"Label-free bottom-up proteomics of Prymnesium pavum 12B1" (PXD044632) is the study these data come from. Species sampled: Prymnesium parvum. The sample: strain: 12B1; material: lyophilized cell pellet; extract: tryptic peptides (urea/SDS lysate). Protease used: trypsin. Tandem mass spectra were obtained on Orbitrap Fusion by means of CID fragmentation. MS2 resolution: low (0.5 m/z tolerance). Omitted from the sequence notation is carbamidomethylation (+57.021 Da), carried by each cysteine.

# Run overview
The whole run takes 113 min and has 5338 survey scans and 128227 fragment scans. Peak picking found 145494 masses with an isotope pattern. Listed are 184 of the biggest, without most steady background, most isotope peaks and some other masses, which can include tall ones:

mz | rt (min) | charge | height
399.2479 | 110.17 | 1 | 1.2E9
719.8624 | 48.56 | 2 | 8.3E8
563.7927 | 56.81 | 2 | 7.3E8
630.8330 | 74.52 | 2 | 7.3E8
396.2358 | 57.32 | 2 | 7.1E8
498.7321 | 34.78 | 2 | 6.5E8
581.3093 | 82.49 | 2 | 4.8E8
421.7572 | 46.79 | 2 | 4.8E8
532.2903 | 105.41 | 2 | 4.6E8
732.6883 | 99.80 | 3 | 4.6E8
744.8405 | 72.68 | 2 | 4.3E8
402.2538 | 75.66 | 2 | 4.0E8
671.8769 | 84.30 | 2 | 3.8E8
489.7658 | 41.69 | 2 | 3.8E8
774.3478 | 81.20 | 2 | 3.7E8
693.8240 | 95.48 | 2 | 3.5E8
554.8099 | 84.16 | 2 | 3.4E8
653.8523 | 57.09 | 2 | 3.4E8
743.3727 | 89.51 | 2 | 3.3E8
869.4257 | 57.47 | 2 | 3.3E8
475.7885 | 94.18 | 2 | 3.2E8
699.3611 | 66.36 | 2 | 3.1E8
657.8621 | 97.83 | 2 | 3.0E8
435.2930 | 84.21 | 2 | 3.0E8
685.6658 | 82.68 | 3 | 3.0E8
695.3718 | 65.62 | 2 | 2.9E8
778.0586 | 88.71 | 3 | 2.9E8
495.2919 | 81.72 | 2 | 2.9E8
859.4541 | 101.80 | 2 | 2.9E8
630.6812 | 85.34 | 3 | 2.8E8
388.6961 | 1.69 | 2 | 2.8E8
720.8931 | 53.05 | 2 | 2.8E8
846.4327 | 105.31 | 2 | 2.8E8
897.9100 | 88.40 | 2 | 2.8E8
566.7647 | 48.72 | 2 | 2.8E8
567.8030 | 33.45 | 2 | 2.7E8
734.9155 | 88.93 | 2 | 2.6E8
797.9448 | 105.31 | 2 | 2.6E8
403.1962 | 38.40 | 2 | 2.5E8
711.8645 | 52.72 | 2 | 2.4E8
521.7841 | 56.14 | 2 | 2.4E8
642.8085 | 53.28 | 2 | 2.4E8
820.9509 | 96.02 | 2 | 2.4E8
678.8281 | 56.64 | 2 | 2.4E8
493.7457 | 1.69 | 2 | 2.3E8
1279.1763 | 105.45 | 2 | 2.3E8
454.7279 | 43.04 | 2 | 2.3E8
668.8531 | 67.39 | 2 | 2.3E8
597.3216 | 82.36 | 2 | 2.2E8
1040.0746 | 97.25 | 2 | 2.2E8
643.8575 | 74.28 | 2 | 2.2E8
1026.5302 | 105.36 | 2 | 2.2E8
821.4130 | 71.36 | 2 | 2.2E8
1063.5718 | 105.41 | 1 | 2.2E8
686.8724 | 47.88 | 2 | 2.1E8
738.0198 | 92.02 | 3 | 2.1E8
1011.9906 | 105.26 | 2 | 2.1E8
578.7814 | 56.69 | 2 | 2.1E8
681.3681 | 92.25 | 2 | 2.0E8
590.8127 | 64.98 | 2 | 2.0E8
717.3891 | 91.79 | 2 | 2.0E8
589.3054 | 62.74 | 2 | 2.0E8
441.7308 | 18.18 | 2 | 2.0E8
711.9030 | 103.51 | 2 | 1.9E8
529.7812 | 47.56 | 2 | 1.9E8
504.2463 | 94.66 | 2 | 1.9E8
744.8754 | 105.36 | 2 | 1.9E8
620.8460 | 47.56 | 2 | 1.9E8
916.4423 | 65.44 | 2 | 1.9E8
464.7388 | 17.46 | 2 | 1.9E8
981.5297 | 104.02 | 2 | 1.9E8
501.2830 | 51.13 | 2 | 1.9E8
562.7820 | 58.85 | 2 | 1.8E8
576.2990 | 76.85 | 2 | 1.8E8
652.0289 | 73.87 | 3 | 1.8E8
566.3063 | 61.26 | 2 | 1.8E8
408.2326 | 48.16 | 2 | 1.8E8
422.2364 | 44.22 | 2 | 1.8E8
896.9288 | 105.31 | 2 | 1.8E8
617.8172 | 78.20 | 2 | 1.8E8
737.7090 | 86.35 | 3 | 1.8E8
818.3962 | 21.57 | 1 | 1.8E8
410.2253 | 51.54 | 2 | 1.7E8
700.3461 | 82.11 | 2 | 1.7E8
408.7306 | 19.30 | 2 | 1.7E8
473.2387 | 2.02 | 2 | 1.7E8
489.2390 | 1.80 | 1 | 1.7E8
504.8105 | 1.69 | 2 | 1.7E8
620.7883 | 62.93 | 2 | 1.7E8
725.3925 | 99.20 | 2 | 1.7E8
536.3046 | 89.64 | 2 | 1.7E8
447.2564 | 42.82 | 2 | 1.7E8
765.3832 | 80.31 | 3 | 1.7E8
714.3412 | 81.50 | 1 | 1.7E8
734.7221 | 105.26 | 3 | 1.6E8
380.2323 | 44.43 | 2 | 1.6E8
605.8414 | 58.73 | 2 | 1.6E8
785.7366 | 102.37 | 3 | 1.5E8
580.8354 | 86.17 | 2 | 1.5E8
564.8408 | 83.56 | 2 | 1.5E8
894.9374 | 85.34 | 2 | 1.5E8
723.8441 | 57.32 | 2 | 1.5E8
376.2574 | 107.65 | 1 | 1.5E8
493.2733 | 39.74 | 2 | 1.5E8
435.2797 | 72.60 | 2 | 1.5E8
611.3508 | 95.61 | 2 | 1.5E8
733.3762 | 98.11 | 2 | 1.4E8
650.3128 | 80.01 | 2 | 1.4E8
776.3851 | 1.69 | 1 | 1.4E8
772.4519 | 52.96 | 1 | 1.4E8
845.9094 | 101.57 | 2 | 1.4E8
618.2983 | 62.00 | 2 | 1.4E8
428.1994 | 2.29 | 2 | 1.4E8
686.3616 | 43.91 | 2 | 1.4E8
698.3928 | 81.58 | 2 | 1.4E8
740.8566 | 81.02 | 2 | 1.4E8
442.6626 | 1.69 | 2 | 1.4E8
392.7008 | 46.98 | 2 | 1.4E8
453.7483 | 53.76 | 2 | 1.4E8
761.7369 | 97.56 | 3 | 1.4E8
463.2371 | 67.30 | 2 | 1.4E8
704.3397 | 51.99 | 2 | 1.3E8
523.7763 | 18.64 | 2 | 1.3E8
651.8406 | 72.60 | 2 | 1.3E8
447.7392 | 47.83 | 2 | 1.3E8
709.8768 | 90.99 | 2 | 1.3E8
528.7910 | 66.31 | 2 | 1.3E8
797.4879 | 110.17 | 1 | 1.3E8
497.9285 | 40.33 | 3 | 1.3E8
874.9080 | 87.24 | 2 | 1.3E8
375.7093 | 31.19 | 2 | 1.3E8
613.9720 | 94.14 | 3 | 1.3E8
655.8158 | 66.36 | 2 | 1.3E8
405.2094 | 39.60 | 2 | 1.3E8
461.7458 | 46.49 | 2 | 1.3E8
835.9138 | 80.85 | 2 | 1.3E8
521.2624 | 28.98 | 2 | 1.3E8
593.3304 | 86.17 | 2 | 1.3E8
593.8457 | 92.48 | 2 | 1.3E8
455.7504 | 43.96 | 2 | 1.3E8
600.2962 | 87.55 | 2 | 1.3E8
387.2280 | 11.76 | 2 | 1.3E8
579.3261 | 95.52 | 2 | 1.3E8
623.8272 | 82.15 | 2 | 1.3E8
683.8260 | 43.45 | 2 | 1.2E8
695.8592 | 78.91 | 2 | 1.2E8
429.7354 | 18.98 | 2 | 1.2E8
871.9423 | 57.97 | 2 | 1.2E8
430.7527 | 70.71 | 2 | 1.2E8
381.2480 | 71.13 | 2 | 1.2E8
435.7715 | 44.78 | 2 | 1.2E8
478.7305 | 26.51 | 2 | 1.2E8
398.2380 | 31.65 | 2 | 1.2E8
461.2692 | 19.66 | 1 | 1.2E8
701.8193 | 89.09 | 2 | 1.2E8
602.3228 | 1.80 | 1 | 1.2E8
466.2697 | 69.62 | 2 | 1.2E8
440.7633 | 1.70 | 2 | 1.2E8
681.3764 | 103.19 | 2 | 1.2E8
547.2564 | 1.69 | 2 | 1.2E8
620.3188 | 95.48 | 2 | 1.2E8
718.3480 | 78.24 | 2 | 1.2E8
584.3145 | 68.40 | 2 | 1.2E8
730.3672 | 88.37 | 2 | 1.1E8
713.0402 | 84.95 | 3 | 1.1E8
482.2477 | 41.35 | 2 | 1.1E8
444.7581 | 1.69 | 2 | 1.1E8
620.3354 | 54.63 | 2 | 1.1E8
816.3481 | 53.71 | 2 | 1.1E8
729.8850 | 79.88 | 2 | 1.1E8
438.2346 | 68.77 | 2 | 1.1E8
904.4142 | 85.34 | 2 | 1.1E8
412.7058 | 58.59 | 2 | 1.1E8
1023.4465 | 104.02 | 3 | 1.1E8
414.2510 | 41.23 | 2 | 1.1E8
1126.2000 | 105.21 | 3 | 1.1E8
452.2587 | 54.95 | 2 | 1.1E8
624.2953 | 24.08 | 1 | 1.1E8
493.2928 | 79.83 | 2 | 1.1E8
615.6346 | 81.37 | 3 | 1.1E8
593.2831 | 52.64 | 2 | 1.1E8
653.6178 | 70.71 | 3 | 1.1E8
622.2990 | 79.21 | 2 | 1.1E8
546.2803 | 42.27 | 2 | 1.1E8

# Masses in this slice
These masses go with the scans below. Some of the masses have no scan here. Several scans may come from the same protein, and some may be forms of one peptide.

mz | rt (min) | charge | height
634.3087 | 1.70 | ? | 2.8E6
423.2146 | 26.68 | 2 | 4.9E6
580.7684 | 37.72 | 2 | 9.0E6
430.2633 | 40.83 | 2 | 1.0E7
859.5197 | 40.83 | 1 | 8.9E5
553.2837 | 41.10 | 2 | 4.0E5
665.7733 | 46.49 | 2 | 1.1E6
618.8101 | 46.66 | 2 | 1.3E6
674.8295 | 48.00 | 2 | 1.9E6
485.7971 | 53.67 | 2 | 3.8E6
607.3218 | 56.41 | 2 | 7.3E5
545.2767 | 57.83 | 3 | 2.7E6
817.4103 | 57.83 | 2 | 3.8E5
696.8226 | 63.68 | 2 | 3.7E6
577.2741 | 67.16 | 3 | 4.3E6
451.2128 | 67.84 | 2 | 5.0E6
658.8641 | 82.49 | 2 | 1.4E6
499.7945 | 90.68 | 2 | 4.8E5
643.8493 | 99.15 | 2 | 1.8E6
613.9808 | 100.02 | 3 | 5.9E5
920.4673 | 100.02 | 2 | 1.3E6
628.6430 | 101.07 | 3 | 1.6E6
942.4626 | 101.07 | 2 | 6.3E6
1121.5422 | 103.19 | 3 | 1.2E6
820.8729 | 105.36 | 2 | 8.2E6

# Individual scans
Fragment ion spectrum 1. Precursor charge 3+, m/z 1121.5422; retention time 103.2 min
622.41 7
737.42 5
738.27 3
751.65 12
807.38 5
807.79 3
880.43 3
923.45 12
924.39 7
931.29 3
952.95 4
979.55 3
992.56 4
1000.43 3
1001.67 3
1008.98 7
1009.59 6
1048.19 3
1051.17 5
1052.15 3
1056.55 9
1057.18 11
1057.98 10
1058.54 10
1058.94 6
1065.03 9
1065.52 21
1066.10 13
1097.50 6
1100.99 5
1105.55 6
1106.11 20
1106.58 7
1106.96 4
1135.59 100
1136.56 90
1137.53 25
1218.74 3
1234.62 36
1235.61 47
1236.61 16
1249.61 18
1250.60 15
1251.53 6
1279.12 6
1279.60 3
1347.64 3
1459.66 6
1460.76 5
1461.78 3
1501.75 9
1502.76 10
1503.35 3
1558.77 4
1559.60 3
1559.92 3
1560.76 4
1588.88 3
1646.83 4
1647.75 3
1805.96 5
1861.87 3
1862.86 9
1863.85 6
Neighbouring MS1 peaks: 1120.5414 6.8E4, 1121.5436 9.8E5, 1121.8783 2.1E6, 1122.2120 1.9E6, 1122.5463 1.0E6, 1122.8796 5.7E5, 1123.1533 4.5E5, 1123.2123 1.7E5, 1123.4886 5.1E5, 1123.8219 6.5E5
Suggested sequence: LQHISLDGQEQPIEESGPGIVPDWDYVNAR [99%]
Protein: cGMP-dependent protein kinase (AB1Y20_004372, A0AB34IWC7)
Ions assigned:
- y5, 622.41
- y6, 737.42
- y7, 923.45
- y9, 1135.59
- y10, 1234.62
- y11, 1347.64
- y13, 1501.75
- y13^2+, 751.65
- y14, 1558.77
- b7, 807.38
- b9, 992.56
- b11, 1249.61
- b13, 1459.66
- b14, 1588.88
- b17, 1861.87
- b20^2+, 1065.52
- b21-H2O^2+, 1105.55
- y6 isotope, 738.27
- y7 isotope, 924.39
- y9 isotope, 1136.56
- b11 isotope, 1250.60
- b13 isotope, 1460.76
- y14 isotope, 1559.60

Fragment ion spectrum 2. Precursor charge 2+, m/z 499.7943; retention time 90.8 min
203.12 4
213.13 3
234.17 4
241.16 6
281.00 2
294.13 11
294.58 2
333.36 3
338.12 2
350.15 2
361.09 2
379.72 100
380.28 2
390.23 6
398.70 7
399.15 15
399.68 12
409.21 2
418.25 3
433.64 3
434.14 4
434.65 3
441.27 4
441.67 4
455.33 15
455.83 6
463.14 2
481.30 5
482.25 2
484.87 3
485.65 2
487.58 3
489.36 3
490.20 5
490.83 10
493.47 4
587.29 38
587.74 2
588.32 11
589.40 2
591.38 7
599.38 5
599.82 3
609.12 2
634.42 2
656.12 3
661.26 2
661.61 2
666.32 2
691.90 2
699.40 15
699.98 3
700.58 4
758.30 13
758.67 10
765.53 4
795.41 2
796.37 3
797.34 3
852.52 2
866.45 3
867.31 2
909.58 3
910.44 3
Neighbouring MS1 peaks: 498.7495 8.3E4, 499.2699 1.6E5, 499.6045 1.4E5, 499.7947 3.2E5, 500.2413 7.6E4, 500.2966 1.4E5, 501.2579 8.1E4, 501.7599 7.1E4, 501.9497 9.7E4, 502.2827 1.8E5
Suggested sequence: (fo)-VLPASLGVSK [85%]; anything else [15%]
Protein: UTP-monosaccharide-1-phosphate uridylyltransferase (AB1Y20_004772, A0AB34IZT6)
Ions assigned:
- y2, 234.17
- y3, 333.36
- y4, 390.23
- y8, 758.30
- y8^2+, 379.72
- b2, 241.16
- b4, 409.21
- b7, 666.32
- b8, 765.53
- b9, 852.52
- b6-H2O, 591.38
- a2, 213.13
- prec-H2O^2+, 490.83

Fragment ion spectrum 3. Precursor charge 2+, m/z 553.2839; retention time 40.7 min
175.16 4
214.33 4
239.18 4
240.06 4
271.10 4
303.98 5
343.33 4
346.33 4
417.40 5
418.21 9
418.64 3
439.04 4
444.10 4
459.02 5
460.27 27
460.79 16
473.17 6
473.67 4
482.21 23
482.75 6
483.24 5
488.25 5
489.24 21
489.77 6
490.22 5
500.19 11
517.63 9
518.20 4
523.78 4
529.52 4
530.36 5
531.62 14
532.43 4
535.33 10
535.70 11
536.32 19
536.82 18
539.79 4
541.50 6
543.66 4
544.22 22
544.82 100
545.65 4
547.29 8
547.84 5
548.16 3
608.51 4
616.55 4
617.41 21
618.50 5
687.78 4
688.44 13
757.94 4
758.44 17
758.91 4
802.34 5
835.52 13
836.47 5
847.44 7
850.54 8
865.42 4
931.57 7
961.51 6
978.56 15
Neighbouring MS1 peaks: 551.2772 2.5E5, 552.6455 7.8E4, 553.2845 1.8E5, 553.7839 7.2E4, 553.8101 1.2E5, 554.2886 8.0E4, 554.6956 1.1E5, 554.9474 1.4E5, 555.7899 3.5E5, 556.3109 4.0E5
Suggested sequence: AAQM(ox)ASLLER [99%]
Protein: Calponin-homology (CH) domain-containing protein (AB1Y20_004904, A0AB34IZJ4)
Ions assigned:
- y1, 175.16
- y3, 417.40
- y4, 530.36
- y5, 617.41
- y6, 688.44
- y7, 835.52
- y8^2+, 482.21
- b3, 271.10
- b4, 418.21
- b5, 489.24
- b9, 931.57
- prec-H2O^2+, 544.22
- y5 isotope, 618.50
- y7 isotope, 836.47

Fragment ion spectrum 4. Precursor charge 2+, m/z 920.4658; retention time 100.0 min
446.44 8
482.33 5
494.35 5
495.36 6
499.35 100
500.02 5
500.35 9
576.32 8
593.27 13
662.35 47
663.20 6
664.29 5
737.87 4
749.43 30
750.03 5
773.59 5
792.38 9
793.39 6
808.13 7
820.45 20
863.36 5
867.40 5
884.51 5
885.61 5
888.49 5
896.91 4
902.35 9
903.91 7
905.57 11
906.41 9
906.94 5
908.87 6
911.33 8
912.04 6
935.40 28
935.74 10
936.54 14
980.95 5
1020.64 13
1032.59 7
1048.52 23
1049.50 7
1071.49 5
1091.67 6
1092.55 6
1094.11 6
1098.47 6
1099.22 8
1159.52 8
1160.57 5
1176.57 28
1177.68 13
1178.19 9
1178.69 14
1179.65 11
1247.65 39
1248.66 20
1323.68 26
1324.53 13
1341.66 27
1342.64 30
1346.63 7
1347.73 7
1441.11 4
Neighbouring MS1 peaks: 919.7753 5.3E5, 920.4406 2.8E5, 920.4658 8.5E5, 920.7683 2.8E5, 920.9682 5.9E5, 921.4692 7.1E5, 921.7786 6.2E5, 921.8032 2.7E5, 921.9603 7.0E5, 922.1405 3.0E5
Suggested sequence: FFAQVAQLDASYPGGLR [99%]
Protein: a variant or close relative of UTP-monosaccharide-1-phosphate uridylyltransferase (AB1Y20_004772, A0AB34IZT6)
Ions assigned:
- y5, 499.35
- y6, 662.35
- y7, 749.43
- y8, 820.45
- y9, 935.40
- y10, 1048.52
- y11, 1176.57
- y12, 1247.65
- y13, 1346.63
- y14^2+, 737.87
- y15^2+, 773.59
- b4, 494.35
- b5, 593.27
- b7, 792.38
- b8, 905.57
- b9, 1020.64
- b10, 1091.67
- b11, 1178.69
- b12, 1341.66
- y5-NH3, 482.33
- y11-NH3, 1159.52
- b5-NH3, 576.32
- b8-NH3, 888.49
- b12-H2O, 1323.68
- prec-H2O^2+, 911.33
- y6 isotope, 663.20
- y10 isotope, 1049.50
- y11 isotope, 1177.68
- b11 isotope, 1179.65
- y12 isotope, 1248.66
- b12-H2O isotope, 1324.53
- y13 isotope, 1347.73

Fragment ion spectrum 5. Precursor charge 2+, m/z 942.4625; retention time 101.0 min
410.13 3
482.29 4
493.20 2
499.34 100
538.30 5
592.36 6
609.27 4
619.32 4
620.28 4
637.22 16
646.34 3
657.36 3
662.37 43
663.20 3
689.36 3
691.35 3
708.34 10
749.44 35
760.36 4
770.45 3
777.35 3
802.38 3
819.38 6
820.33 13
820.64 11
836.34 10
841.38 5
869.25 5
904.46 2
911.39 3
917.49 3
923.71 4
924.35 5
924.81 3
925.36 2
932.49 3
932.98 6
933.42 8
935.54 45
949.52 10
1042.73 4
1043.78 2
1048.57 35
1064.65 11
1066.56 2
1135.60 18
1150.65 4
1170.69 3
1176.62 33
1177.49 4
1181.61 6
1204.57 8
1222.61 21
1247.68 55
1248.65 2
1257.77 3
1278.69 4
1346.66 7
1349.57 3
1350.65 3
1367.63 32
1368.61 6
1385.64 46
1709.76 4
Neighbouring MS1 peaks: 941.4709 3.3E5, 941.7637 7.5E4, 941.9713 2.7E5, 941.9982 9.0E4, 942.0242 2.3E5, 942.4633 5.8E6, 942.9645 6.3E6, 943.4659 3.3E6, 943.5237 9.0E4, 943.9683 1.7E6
Suggested sequence: FFDQVAQLDASYPGGLR [99%]
Protein: UTP-monosaccharide-1-phosphate uridylyltransferase (AB1Y20_004772, A0AB34IZT6)
Ions assigned:
- y5, 499.34
- y6, 662.37
- y7, 749.44
- y8, 820.33
- y9, 935.54
- y10, 1048.57
- y11, 1176.62
- y12, 1247.68
- y13, 1346.66
- b3, 410.13
- b4, 538.30
- b5, 637.22
- b6, 708.34
- b7, 836.34
- b8, 949.52
- b9, 1064.65
- b10, 1135.60
- b11, 1222.61
- b12, 1385.64
- b16, 1709.76
- y5-NH3, 482.29
- y8-H2O, 802.38
- y9-H2O, 917.49
- b5-H2O, 619.32
- b5-NH3, 620.28
- b6-NH3, 691.35
- b7-NH3, 819.38
- b8-NH3, 932.49
- b11-H2O, 1204.57
- b12-H2O, 1367.63
- a5, 609.27
- y6 isotope, 663.20
- y11 isotope, 1177.49
- y12 isotope, 1248.65

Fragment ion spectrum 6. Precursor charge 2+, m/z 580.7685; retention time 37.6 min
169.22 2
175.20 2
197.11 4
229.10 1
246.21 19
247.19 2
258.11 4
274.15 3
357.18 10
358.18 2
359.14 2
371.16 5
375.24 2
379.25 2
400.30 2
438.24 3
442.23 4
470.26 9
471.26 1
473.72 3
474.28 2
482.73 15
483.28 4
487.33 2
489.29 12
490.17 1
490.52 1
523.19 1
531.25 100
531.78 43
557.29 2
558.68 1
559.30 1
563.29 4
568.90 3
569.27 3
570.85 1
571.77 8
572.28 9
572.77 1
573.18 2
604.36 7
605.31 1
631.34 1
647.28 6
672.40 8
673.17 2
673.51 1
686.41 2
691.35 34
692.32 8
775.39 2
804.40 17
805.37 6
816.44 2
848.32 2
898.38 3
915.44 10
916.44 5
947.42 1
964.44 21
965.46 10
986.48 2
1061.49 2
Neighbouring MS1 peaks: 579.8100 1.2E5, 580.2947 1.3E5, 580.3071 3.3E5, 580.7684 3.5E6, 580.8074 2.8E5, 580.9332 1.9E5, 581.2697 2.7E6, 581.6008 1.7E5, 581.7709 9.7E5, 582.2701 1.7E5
Suggested sequence: VPCLSDNEAR [99%]
Protein: UTP-monosaccharide-1-phosphate uridylyltransferase (AB1Y20_004772, A0AB34IZT6)
Ions assigned:
- y1, 175.20
- y2, 246.21
- y4, 489.29
- y5, 604.36
- y6, 691.35
- y7, 804.40
- y8, 964.44
- y8^2+, 482.73
- y9^2+, 531.25
- b2, 197.11
- b3, 357.18
- b4, 470.26
- b6, 672.40
- b8, 915.44
- b9, 986.48
- y8-H2O^2+, 473.72
- b8-NH3, 898.38
- a4, 442.23
- prec-H2O^2+, 571.77
- y4 isotope, 490.17
- y5 isotope, 605.31
- y6 isotope, 692.32
- y7 isotope, 805.37
- b8 isotope, 916.44
- y8 isotope, 965.46

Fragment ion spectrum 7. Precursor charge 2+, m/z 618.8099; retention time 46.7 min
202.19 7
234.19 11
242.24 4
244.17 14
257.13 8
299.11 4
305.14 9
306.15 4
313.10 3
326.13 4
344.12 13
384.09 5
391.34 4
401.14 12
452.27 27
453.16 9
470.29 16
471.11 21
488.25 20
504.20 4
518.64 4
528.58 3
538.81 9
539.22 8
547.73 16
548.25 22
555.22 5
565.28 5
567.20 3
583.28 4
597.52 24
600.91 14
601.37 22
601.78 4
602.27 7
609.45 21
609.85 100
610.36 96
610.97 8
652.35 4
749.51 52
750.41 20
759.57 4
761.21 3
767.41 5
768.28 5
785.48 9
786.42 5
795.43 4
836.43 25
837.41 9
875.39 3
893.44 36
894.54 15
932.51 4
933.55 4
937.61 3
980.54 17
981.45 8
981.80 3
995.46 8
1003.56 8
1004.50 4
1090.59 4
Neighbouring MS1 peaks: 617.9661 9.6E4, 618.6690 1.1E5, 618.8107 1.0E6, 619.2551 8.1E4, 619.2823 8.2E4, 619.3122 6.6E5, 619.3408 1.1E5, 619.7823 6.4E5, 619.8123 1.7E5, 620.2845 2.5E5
Suggested sequence: AANSGSPSIFASK [99%]
Protein: Calponin-homology (CH) domain-containing protein (AB1Y20_004904, A0AB34IZJ4)
Ions assigned:
- y2, 234.19
- y3, 305.14
- y4, 452.27
- y5, 565.28
- y6, 652.35
- y7, 749.51
- y8, 836.43
- y9, 893.44
- y10, 980.54
- y11^2+, 547.73
- y12^2+, 583.28
- b3, 257.13
- b4, 344.12
- b5, 401.14
- b6, 488.25
- b9, 785.48
- b10, 932.51
- b11, 1003.56
- b12, 1090.59
- y9-H2O, 875.39
- y11-H2O^2+, 538.81
- b4-H2O, 326.13
- b5-NH3, 384.09
- b6-H2O, 470.29
- b6-NH3, 471.11
- b7-H2O, 567.20
- b9-H2O, 767.41
- prec-H2O^2+, 609.85
- y4 isotope, 453.16
- y7 isotope, 750.41
- b9 isotope, 786.42
- y8 isotope, 837.41
- y9 isotope, 894.54
- y10 isotope, 981.45
- b11 isotope, 1004.50

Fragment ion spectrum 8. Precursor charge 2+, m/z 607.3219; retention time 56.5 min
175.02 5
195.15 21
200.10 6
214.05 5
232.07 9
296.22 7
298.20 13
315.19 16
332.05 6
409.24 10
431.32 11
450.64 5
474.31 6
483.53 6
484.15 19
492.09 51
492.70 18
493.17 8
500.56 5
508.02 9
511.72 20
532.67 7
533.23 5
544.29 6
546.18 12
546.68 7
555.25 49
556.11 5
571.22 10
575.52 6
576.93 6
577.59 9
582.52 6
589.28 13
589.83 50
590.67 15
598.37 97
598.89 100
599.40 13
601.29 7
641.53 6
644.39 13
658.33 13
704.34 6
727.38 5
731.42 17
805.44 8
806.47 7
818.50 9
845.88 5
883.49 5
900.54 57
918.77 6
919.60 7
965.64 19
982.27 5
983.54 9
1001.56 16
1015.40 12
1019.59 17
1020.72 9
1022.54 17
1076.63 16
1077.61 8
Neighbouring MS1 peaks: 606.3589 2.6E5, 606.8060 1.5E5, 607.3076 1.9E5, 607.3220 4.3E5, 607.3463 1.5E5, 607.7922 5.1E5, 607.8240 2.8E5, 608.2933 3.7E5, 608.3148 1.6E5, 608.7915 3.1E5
Suggested sequence: HGTLFNIAQGR [99%]
Protein: cGMP-dependent protein kinase (AB1Y20_004372, A0AB34IWC7)
Ions assigned:
- y1, 175.02
- y2, 232.07
- y4, 431.32
- y5, 544.29
- y6, 658.33
- y7, 805.44
- y9, 1019.59
- y10, 1076.63
- b2, 195.15
- b3, 296.22
- b4, 409.24
- b9^2+, 492.09
- y2-H2O, 214.05
- y9-H2O, 1001.56
- b9-NH3, 965.64
- b10-NH3, 1022.54
- prec-H2O^2+, 598.37
- y9 isotope, 1020.72
- y10 isotope, 1077.61

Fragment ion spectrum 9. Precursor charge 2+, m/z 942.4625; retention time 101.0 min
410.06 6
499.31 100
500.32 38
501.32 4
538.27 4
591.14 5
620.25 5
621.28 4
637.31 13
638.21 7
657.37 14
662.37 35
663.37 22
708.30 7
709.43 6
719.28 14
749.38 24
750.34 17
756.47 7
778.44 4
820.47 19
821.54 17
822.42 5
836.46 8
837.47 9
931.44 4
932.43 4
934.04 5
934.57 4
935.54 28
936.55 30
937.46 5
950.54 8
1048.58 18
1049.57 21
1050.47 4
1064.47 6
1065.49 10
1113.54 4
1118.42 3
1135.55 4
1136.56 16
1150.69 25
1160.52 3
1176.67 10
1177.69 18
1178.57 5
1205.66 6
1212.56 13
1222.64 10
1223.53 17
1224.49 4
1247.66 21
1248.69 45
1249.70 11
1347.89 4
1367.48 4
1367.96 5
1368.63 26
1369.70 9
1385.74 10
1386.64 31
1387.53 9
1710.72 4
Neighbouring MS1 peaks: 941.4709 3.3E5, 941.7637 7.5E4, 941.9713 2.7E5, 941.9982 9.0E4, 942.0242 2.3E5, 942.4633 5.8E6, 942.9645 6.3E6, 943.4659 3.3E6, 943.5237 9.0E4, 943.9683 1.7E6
The same precursor as scan 5 and at about the same time. Recurring here: scan 5's y5, y6, y7, y8, y9, y10, y11 and y12.
Suggested sequence: FFDQVAQLDASYPGGLR [99%]
Protein: UTP-monosaccharide-1-phosphate uridylyltransferase (AB1Y20_004772, A0AB34IZT6)
Ions assigned:
- y5, 499.31
- y6, 662.37
- y7, 749.38
- y8, 820.47
- y9, 935.54
- y10, 1048.58
- y11, 1176.67
- y12, 1247.66
- b3, 410.06
- b4, 538.27
- b5, 637.31
- b6, 708.30
- b7, 836.46
- b9, 1064.47
- b10, 1135.55
- b11, 1222.64
- b12, 1385.74
- b5-NH3, 620.25
- b8-H2O, 931.44
- b8-NH3, 932.43
- b10-NH3, 1118.42
- b11-NH3, 1205.66
- b12-NH3, 1368.63
- y5 isotope, 500.32
- b5 isotope, 638.21
- b12-NH3 isotope, 1369.70

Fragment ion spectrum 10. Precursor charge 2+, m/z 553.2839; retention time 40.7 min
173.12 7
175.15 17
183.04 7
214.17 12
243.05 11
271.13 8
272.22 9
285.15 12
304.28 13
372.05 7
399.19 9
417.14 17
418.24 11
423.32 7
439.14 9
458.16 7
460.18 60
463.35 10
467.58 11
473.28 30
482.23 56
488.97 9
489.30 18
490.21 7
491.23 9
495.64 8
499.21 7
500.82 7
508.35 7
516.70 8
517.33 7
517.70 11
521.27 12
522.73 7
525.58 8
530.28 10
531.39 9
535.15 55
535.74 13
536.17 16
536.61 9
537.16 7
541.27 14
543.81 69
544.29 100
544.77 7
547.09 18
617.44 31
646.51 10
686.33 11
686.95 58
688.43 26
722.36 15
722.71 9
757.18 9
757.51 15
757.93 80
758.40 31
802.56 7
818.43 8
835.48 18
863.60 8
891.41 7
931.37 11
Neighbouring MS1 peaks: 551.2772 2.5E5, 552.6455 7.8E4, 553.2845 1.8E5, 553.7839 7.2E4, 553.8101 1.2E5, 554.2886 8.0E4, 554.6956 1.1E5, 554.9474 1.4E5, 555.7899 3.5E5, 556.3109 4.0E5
Same precursor as scan 3 and at about the same time. The peaks in common include scan 3's b5, b9, y1, y4, y5, y6, y7 and y8^2+.
Suggested sequence: AAQM(ox)ASLLER [99%]
Protein: Calponin-homology (CH) domain-containing protein (AB1Y20_004904, A0AB34IZJ4)
Ions assigned:
- y1, 175.15
- y2, 304.28
- y4, 530.28
- y5, 617.44
- y6, 688.43
- y7, 835.48
- y8^2+, 482.23
- b3, 271.13
- b4, 418.24
- b5, 489.30
- b8, 802.56
- b9, 931.37
- y7-NH3, 818.43
- prec-H2O^2+, 544.29
- b5 isotope, 490.21

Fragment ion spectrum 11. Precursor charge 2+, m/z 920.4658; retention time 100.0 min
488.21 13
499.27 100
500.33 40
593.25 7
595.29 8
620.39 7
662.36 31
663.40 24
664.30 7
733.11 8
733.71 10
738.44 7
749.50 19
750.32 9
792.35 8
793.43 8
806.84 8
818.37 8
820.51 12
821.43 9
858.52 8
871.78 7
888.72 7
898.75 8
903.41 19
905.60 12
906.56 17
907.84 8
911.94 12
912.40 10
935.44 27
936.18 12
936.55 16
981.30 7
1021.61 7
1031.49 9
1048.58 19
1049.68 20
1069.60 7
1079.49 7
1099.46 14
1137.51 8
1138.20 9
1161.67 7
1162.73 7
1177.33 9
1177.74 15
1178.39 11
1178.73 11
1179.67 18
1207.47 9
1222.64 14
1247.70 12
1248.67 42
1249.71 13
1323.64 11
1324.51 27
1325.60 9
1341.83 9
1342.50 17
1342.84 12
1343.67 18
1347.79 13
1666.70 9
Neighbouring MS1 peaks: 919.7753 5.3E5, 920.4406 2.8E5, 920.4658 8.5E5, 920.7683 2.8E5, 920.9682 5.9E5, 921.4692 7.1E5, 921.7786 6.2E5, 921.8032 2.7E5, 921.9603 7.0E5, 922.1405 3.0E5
Same precursor as scan 4 and at about the same time. Recurring here: that scan's b12, y5, y6, y7, y8, y9, y10 and y12.
Suggested sequence: FFAQVAQLDASYPGGLR [99%]
Protein: a variant or close relative of UTP-monosaccharide-1-phosphate uridylyltransferase (AB1Y20_004772, A0AB34IZT6)
Ions assigned:
- y5, 499.27
- y6, 662.36
- y7, 749.50
- y8, 820.51
- y9, 935.44
- y10, 1048.58
- y12, 1247.70
- b5, 593.25
- b7, 792.35
- b8, 905.60
- b12, 1341.83
- b11-NH3, 1161.67
- b12-H2O, 1323.64
- y5 isotope, 500.33
- y7 isotope, 750.32

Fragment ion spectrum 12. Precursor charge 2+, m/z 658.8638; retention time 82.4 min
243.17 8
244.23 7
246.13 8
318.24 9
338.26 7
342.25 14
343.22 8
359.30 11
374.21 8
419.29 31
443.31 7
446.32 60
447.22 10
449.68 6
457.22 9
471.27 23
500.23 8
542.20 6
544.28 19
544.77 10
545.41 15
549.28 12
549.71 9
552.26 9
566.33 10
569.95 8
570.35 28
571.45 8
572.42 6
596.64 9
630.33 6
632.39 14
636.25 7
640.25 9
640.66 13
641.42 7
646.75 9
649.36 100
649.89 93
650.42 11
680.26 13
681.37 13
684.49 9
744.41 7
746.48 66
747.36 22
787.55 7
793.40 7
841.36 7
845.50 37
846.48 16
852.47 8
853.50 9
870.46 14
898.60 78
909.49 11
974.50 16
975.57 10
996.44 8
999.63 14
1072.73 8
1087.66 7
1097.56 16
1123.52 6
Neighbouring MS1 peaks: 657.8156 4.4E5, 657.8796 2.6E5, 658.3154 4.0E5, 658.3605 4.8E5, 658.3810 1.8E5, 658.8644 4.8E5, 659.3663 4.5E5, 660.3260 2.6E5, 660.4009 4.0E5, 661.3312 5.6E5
Suggested sequence: LDLEVNSVSIAR with an M+1 precursor [99%]
Protein: UTP-monosaccharide-1-phosphate uridylyltransferase (AB1Y20_004772, A0AB34IZT6)
Ions assigned:
- y2, 246.13
- y3, 359.30
- y4, 446.32
- y5, 545.41
- y6, 632.39
- y7, 746.48
- y8, 845.50
- y9, 974.50
- y10, 1087.66
- y10^2+, 544.28
- b3, 342.25
- b4, 471.27
- b5, 570.35
- b6, 684.49
- b8, 870.46
- b5-H2O, 552.26
- b8-H2O, 852.47
- b8-NH3, 853.50
- b11-H2O, 1123.52
- a4, 443.31
- prec-H2O^2+, 649.36
- y4 isotope, 447.22
- b5 isotope, 571.45
- y7 isotope, 747.36
- y8 isotope, 846.48
- y9 isotope, 975.57

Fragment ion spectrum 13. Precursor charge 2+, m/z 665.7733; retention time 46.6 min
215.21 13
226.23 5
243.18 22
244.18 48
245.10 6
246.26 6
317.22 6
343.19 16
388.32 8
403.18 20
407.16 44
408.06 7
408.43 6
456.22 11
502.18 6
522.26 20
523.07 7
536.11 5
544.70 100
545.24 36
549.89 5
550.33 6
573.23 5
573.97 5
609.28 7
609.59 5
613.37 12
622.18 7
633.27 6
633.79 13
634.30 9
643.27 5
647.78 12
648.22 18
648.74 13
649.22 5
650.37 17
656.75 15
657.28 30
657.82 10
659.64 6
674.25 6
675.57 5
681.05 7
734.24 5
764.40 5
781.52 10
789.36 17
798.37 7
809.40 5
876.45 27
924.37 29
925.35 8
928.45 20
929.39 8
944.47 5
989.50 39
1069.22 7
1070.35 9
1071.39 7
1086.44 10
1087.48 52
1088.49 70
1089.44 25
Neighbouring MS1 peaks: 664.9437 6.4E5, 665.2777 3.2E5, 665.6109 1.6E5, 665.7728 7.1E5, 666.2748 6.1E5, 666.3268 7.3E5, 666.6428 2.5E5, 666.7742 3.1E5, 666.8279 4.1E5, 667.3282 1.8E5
Suggested sequence: LECM(ox)MQDYPK [95%]
Protein: UTP-monosaccharide-1-phosphate uridylyltransferase (AB1Y20_004772, A0AB34IZT6)
Ions assigned:
- y2, 244.18
- y3, 407.16
- y4, 522.26
- y5, 650.37
- y6, 781.52
- y7, 928.45
- y8, 1088.49
- y8^2+, 544.70
- y9^2+, 609.28
- b2, 243.18
- b3, 403.18
- b4, 550.33
- b6, 809.40
- b7, 924.37
- b8, 1087.48
- y2-H2O, 226.23
- y5-NH3, 633.27
- y6-NH3, 764.40
- b8-NH3, 1070.35
- a2, 215.21
- prec-H2O^2+, 656.75
- y3 isotope, 408.06
- y4 isotope, 523.07
- b7 isotope, 925.35
- y7 isotope, 929.39
- y8 isotope, 1089.44

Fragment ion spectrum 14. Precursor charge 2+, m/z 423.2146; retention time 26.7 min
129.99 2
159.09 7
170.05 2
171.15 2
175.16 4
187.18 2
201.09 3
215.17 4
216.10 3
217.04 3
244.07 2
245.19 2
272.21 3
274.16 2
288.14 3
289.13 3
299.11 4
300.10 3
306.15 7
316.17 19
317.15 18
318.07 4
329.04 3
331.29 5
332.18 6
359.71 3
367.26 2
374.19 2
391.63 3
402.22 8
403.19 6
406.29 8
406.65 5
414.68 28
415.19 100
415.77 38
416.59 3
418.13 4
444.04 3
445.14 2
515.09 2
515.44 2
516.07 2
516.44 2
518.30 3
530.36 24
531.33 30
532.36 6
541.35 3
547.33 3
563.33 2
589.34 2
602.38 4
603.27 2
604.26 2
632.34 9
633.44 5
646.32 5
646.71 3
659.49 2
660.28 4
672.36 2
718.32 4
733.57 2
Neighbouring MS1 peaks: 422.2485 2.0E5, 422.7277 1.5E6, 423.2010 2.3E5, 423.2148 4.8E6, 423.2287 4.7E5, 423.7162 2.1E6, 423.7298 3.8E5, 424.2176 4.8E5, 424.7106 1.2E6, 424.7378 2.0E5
Suggested sequence: WEQAGVR [99%]
Protein: UTP-monosaccharide-1-phosphate uridylyltransferase (AB1Y20_004772, A0AB34IZT6)
Ions assigned:
- y1, 175.16
- y2, 274.16
- y3, 331.29
- y4, 402.22
- y5, 530.36
- b2, 316.17
- a2, 288.14
- prec-NH3^2+, 415.19

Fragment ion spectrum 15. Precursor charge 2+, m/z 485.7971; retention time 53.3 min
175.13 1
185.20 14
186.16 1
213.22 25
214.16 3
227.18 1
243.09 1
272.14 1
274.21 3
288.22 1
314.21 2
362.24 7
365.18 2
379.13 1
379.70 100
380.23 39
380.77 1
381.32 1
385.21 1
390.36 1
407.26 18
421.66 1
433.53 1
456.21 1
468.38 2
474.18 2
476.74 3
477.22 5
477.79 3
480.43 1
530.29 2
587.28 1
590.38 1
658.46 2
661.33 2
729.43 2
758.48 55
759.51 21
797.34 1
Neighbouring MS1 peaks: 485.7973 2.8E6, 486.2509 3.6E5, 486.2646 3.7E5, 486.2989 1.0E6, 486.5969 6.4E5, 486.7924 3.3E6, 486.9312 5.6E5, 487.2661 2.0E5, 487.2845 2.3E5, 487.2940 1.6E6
Against scan 2, the neutral mass is about 27.99 Da lighter. The peaks in common include that scan's y8 and y8^2+. Moved by the same mass: that scan's b2 to 213.22.
Suggested sequence: VLPASLGVSK [99%]
Protein: UTP-monosaccharide-1-phosphate uridylyltransferase (AB1Y20_004772, A0AB34IZT6)
Ions assigned:
- y8, 758.48
- y8^2+, 379.70
- b2, 213.22
- b5, 468.38
- a2, 185.20
- prec-H2O^2+, 476.74
- y8 isotope, 759.51

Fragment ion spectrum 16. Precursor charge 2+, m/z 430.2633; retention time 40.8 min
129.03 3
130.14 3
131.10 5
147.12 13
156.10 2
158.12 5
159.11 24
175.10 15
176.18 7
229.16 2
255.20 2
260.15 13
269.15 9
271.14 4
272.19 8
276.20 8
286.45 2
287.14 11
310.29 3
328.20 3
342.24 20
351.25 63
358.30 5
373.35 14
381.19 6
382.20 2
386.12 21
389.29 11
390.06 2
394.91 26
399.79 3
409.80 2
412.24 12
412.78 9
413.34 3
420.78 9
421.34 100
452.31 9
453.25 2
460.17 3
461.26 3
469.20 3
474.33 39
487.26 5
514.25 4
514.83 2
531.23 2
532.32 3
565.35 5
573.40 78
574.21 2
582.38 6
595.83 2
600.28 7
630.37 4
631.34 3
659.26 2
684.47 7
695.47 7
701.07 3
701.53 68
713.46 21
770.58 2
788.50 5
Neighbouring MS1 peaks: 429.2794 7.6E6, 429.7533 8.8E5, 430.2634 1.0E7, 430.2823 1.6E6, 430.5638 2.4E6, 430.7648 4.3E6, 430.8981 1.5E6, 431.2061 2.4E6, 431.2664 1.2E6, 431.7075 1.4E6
Suggested sequence: ASQVTLLK [99%]
Protein: UTP-monosaccharide-1-phosphate uridylyltransferase (AB1Y20_004772, A0AB34IZT6)
Ions assigned:
- y1, 147.12
- y2, 260.15
- y3, 373.35
- y4, 474.33
- y5, 573.40
- y6, 701.53
- y6^2+, 351.25
- y7, 788.50
- y7^2+, 394.91
- b2, 159.11
- b3, 287.14
- b4, 386.12
- b5, 487.26
- b6, 600.28
- b7, 713.46
- y1-NH3, 130.14
- y6-NH3, 684.47
- y6-H2O^2+, 342.24
- y7-H2O, 770.58
- b3-H2O, 269.15
- b5-H2O, 469.20
- b6-H2O, 582.38
- b7-H2O, 695.47
- a2, 131.10
- prec-H2O^2+, 421.34
- y5 isotope, 574.21

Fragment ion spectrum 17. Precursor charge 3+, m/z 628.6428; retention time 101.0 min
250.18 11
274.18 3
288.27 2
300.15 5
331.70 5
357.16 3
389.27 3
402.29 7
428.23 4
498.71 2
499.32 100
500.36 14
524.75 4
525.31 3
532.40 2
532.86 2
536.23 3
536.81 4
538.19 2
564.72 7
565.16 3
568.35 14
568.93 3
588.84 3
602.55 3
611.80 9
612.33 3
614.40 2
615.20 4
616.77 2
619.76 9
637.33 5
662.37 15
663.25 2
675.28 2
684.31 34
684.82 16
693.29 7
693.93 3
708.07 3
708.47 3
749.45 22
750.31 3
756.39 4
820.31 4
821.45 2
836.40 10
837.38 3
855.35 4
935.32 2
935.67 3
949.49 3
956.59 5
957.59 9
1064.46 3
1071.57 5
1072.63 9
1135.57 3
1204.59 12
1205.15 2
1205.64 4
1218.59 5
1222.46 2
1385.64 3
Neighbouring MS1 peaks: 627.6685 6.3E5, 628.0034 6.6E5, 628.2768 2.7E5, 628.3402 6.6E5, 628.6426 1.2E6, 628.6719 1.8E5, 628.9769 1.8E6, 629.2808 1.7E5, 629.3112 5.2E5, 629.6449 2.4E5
Same neutral mass as scan 5, at another charge and at about the same time. The peaks in common include that scan's b7, b8, b9, b10, b12, y5, y6 and y7.
Suggested sequence: FFDQVAQLDASYPGGLR [99%]
Protein: UTP-monosaccharide-1-phosphate uridylyltransferase (AB1Y20_004772, A0AB34IZT6)
Ions assigned:
- y2, 288.27
- y4, 402.29
- y5, 499.32
- y5^2+, 250.18
- y6, 662.37
- y6^2+, 331.70
- y7, 749.45
- y10^2+, 524.75
- y11^2+, 588.84
- b4, 538.19
- b5, 637.33
- b6, 708.47
- b7, 836.40
- b8, 949.49
- b9, 1064.46
- b9^2+, 532.86
- b10, 1135.57
- b10^2+, 568.35
- b11^2+, 611.80
- b12, 1385.64
- b11-H2O, 1204.59
- b12-H2O^2+, 684.31
- y5 isotope, 500.36
- y6 isotope, 663.25
- y7 isotope, 750.31
- b7 isotope, 837.38

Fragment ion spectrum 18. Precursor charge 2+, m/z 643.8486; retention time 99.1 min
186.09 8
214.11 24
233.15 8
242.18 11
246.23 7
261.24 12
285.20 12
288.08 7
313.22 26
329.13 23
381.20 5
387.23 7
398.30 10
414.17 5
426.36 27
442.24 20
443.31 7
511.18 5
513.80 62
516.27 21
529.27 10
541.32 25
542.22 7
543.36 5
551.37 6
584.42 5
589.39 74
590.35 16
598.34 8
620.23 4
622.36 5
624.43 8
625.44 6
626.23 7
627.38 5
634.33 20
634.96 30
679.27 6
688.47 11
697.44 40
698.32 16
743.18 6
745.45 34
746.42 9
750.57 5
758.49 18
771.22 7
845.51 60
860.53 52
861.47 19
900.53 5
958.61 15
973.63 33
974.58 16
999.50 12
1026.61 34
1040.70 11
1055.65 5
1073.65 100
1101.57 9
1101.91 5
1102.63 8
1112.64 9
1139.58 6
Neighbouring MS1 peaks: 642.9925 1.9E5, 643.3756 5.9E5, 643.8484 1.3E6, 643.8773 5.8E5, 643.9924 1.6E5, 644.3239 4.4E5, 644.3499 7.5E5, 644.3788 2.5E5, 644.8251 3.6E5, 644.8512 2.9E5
Suggested sequence: NVDLSLEEVLR [99%]
Protein: cGMP-dependent protein kinase (AB1Y20_004372, A0AB34IWC7)
Ions assigned:
- y2, 288.08
- y3, 387.23
- y4, 516.27
- y6, 758.49
- y7, 845.51
- y8, 958.61
- y9, 1073.65
- b2, 214.11
- b3, 329.13
- b4, 442.24
- b5, 529.27
- b8, 900.53
- b9, 999.50
- b10, 1112.64
- y9-H2O, 1055.65
- b5-H2O, 511.18
- b6-H2O, 624.43
- a2, 186.09
- prec-H2O^2+, 634.96
- b4 isotope, 443.31

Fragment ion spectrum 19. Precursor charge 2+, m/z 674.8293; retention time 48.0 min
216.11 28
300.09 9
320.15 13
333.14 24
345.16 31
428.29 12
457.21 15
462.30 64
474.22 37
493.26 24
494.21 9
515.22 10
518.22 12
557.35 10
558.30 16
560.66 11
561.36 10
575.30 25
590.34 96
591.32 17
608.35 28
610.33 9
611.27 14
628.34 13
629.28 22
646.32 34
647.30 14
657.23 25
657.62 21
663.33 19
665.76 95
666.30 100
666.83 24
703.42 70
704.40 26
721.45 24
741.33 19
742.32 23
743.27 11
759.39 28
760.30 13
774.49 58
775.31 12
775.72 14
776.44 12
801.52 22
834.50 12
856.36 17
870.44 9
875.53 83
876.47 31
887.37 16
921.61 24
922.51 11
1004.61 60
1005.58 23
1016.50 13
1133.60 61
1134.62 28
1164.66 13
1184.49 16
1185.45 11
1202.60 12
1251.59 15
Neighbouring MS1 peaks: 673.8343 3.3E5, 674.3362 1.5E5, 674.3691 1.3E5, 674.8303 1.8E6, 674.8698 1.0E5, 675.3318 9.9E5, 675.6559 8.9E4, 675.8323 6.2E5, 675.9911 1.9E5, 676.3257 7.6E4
Suggested sequence: TNEETALQESVK [99%]
Protein: cGMP-dependent protein kinase (AB1Y20_004372, A0AB34IWC7)
Ions assigned:
- y3, 333.14
- y4, 462.30
- y5, 590.34
- y6, 703.42
- y7, 774.49
- y8, 875.53
- y9, 1004.61
- y10, 1133.60
- b2, 216.11
- b3, 345.16
- b4, 474.22
- b5, 575.30
- b6, 646.32
- b7, 759.39
- b8, 887.37
- b9, 1016.50
- b11, 1202.60
- b4-NH3, 457.21
- b5-H2O, 557.35
- b6-H2O, 628.34
- b6-NH3, 629.28
- b7-H2O, 741.33
- b7-NH3, 742.32
- b8-NH3, 870.44
- b11-H2O, 1184.49
- b5-NH3 or y10-H2O^2+, 558.30
- prec-H2O^2+, 666.30
- y5 isotope, 591.32
- b6 isotope, 647.30
- y6 isotope, 704.40
- b7-NH3 isotope, 743.27
- b7 isotope, 760.30
- y7 isotope, 775.31
- y8 isotope, 876.47
- y9 isotope, 1005.58
- y10 isotope, 1134.62
- b11-H2O isotope, 1185.45

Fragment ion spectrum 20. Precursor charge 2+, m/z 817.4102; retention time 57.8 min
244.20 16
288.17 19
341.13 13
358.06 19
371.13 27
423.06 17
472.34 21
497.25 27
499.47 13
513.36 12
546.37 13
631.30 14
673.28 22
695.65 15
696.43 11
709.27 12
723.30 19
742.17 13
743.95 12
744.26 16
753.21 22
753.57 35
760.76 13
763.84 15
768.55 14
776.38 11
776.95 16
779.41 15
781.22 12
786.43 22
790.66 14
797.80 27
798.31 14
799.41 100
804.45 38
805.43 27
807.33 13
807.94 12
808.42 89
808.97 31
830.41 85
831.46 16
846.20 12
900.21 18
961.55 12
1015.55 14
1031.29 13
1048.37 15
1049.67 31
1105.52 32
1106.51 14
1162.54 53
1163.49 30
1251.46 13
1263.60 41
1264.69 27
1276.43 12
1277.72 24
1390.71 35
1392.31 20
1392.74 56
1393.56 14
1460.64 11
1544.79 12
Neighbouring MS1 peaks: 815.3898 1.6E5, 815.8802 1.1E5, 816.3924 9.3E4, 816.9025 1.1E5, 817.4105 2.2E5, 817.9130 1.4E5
Suggested sequence: LKETGGSMPEFVNPK [99%]
Protein: UTP-monosaccharide-1-phosphate uridylyltransferase (AB1Y20_004772, A0AB34IZT6)
Ions assigned:
- y2, 244.20
- y3, 358.06
- y7, 830.41
- y8, 961.55
- y9, 1048.37
- y10, 1105.52
- y11, 1162.54
- y12, 1263.60
- y13, 1392.74
- y14^2+, 760.76
- b3, 371.13
- b4, 472.34
- b7, 673.28
- b8, 804.45
- b12, 1276.43
- b13, 1390.71
- y3-NH3, 341.13
- b8-H2O, 786.43
- prec-H2O^2+, 808.42
- y7 isotope, 831.46
- y10 isotope, 1106.51
- y11 isotope, 1163.49
- y12 isotope, 1264.69
- y13 isotope, 1393.56

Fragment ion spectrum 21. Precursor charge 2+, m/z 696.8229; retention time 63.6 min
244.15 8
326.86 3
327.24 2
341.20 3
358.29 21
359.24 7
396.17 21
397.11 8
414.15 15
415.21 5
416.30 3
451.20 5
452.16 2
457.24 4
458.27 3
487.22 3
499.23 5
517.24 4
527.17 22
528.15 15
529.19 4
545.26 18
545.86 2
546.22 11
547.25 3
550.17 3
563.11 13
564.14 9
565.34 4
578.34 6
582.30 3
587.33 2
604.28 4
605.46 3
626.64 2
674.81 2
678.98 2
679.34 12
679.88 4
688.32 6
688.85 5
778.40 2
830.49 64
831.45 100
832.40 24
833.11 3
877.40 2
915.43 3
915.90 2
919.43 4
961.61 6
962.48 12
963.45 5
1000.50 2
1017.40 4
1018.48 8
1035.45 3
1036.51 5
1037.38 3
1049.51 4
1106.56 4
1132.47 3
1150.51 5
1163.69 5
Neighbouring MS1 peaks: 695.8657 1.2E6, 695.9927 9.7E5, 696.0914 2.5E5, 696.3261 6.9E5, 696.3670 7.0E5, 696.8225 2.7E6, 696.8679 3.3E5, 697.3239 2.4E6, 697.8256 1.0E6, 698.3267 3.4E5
Relative to scan 20, the neutral mass is about 241.17 Da lighter. Shared peaks include scan 20's y2, y3, y7 and y8. Shifted by that mass: that scan's b8 to 563.11 (b6 here), b12 to 1035.45 (b10 here).
Suggested sequence: ETGGSMPEFVNPK [99%]
Protein: UTP-monosaccharide-1-phosphate uridylyltransferase (AB1Y20_004772, A0AB34IZT6)
Ions assigned:
- y2, 244.15
- y3, 358.29
- y4, 457.24
- y5, 604.28
- y7, 830.49
- y8, 961.61
- b6, 563.11
- b10, 1035.45
- y3-NH3, 341.20
- y5-NH3, 587.33
- b4-H2O, 327.24
- b5-H2O, 414.15
- b6-H2O, 545.26
- b10-H2O, 1017.40
- b11-NH3, 1132.47
- y3 isotope, 359.24
- b5-H2O isotope, 415.21

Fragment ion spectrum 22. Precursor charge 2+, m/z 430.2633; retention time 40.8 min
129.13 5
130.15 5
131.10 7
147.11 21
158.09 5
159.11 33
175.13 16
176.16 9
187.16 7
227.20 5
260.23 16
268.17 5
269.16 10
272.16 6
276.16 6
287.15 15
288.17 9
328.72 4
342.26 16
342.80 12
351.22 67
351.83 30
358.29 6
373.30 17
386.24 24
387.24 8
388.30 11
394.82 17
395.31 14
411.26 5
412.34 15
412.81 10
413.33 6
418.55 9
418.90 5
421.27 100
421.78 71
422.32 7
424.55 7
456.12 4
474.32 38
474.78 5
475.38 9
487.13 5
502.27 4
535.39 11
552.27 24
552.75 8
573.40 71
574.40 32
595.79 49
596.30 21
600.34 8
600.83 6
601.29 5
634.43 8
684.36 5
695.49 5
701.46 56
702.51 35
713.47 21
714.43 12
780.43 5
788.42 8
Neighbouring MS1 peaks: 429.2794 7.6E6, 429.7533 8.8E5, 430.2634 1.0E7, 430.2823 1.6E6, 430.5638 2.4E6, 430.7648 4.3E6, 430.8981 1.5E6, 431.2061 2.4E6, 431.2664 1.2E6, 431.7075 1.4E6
The same precursor as scan 16 and at about the same time. The peaks in common include that scan's y2, y3, y4, y5, y6, y6^2+, y7 and y7^2+.
Suggested sequence: ASQVTLLK [99%]
Protein: UTP-monosaccharide-1-phosphate uridylyltransferase (AB1Y20_004772, A0AB34IZT6)
Ions assigned:
- y1, 147.11
- y2, 260.23
- y3, 373.30
- y4, 474.32
- y5, 573.40
- y6, 701.46
- y6^2+, 351.22
- y7, 788.42
- y7^2+, 394.82
- b2, 159.11
- b3, 287.15
- b4, 386.24
- b5, 487.13
- b6, 600.34
- b7, 713.47
- y1-H2O, 129.13
- y1-NH3, 130.15
- y6-NH3, 684.36
- b3-H2O, 269.16
- b7-H2O, 695.49
- a2, 131.10
- prec-H2O^2+, 421.27
- b4 isotope, 387.24
- y5 isotope, 574.40
- b7 isotope, 714.43

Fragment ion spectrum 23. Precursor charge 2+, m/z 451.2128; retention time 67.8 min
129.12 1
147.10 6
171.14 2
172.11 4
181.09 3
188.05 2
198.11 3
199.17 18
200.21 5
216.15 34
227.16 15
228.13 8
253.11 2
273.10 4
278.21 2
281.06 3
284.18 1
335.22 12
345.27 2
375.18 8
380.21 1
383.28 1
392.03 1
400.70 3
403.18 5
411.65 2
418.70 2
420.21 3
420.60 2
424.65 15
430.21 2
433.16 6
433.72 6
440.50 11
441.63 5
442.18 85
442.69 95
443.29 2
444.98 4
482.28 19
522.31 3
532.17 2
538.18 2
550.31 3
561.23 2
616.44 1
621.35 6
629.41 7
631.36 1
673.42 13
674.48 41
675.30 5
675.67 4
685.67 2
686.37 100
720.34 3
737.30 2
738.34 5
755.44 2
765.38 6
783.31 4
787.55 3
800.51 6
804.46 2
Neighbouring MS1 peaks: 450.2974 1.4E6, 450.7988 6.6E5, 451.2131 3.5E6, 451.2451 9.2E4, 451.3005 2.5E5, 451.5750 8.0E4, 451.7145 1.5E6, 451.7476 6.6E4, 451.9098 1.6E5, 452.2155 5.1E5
Suggested sequence: TNGFFGMK [99%]
Protein: UTP-monosaccharide-1-phosphate uridylyltransferase (AB1Y20_004772, A0AB34IZT6)
Ions assigned:
- y1, 147.10
- y2, 278.21
- y3, 335.22
- y4, 482.28
- y5, 629.41
- y6, 686.37
- y7, 800.51
- y7^2+, 400.70
- b2, 216.15
- b3, 273.10
- b4, 420.21
- b2-H2O, 198.11
- b2-NH3, 199.17
- b4-NH3, 403.18
- b5-NH3, 550.31
- b7-NH3, 738.34
- a2, 188.05
- prec-H2O^2+, 442.18

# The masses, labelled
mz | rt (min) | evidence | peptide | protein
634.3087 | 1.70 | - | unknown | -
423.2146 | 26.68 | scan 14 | WEQAGVR | UTP-monosaccharide-1-phosphate uridylyltransferase (A0AB34IZT6)
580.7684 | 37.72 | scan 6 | VPCLSDNEAR | UTP-monosaccharide-1-phosphate uridylyltransferase (A0AB34IZT6)
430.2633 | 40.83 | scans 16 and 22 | ASQVTLLK | UTP-monosaccharide-1-phosphate uridylyltransferase (A0AB34IZT6)
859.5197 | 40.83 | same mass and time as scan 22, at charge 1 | ASQVTLLK | UTP-monosaccharide-1-phosphate uridylyltransferase (A0AB34IZT6)
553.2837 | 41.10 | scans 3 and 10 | AAQM(ox)ASLLER | Calponin-homology (CH) domain-containing protein (A0AB34IZJ4)
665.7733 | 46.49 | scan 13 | LECM(ox)MQDYPK | UTP-monosaccharide-1-phosphate uridylyltransferase (A0AB34IZT6)
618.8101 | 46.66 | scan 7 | AANSGSPSIFASK | Calponin-homology (CH) domain-containing protein (A0AB34IZJ4)
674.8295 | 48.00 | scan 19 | TNEETALQESVK | cGMP-dependent protein kinase (A0AB34IWC7)
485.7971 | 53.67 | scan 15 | VLPASLGVSK | UTP-monosaccharide-1-phosphate uridylyltransferase (A0AB34IZT6)
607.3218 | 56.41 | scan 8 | HGTLFNIAQGR | cGMP-dependent protein kinase (A0AB34IWC7)
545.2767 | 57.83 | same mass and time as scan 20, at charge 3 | LKETGGSMPEFVNPK | UTP-monosaccharide-1-phosphate uridylyltransferase (A0AB34IZT6)
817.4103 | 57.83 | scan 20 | LKETGGSMPEFVNPK | UTP-monosaccharide-1-phosphate uridylyltransferase (A0AB34IZT6)
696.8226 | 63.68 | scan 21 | ETGGSMPEFVNPK | UTP-monosaccharide-1-phosphate uridylyltransferase (A0AB34IZT6)
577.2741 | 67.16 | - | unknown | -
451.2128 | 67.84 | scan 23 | TNGFFGMK | UTP-monosaccharide-1-phosphate uridylyltransferase (A0AB34IZT6)
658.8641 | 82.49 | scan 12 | LDLEVNSVSIAR with an M+1 precursor | UTP-monosaccharide-1-phosphate uridylyltransferase (A0AB34IZT6)
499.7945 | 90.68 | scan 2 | (fo)-VLPASLGVSK | UTP-monosaccharide-1-phosphate uridylyltransferase (A0AB34IZT6)
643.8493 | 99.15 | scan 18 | NVDLSLEEVLR | cGMP-dependent protein kinase (A0AB34IWC7)
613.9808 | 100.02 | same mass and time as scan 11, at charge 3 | FFAQVAQLDASYPGGLR | a variant or close relative of UTP-monosaccharide-1-phosphate uridylyltransferase (A0AB34IZT6)
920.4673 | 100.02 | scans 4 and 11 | FFAQVAQLDASYPGGLR | a variant or close relative of UTP-monosaccharide-1-phosphate uridylyltransferase (A0AB34IZT6)
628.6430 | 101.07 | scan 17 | FFDQVAQLDASYPGGLR | UTP-monosaccharide-1-phosphate uridylyltransferase (A0AB34IZT6)
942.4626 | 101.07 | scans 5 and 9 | FFDQVAQLDASYPGGLR | UTP-monosaccharide-1-phosphate uridylyltransferase (A0AB34IZT6)
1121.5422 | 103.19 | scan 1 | LQHISLDGQEQPIEESGPGIVPDWDYVNAR | cGMP-dependent protein kinase (A0AB34IWC7)
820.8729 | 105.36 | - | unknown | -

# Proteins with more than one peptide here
- Scans 1, 8, 18 and 19: 4 peptides of cGMP-dependent protein kinase (AB1Y20_004372, A0AB34IWC7). These scans cover residues 375-385, 393-404, 487-497 and 920-949 of its 967 residues.
- Scans 2, 4, 5, 6, 9, 11, 12, 13, 14, 15, 16, 17, 20, 21, 22 and 23: 11 peptides of UTP-monosaccharide-1-phosphate uridylyltransferase (AB1Y20_004772, A0AB34IZT6) or of its close relatives.
- Scans 3, 7 and 10: 2 peptides of Calponin-homology (CH) domain-containing protein (AB1Y20_004904, A0AB34IZJ4). These scans cover residues 202-214 and 533-542 of its 933 residues.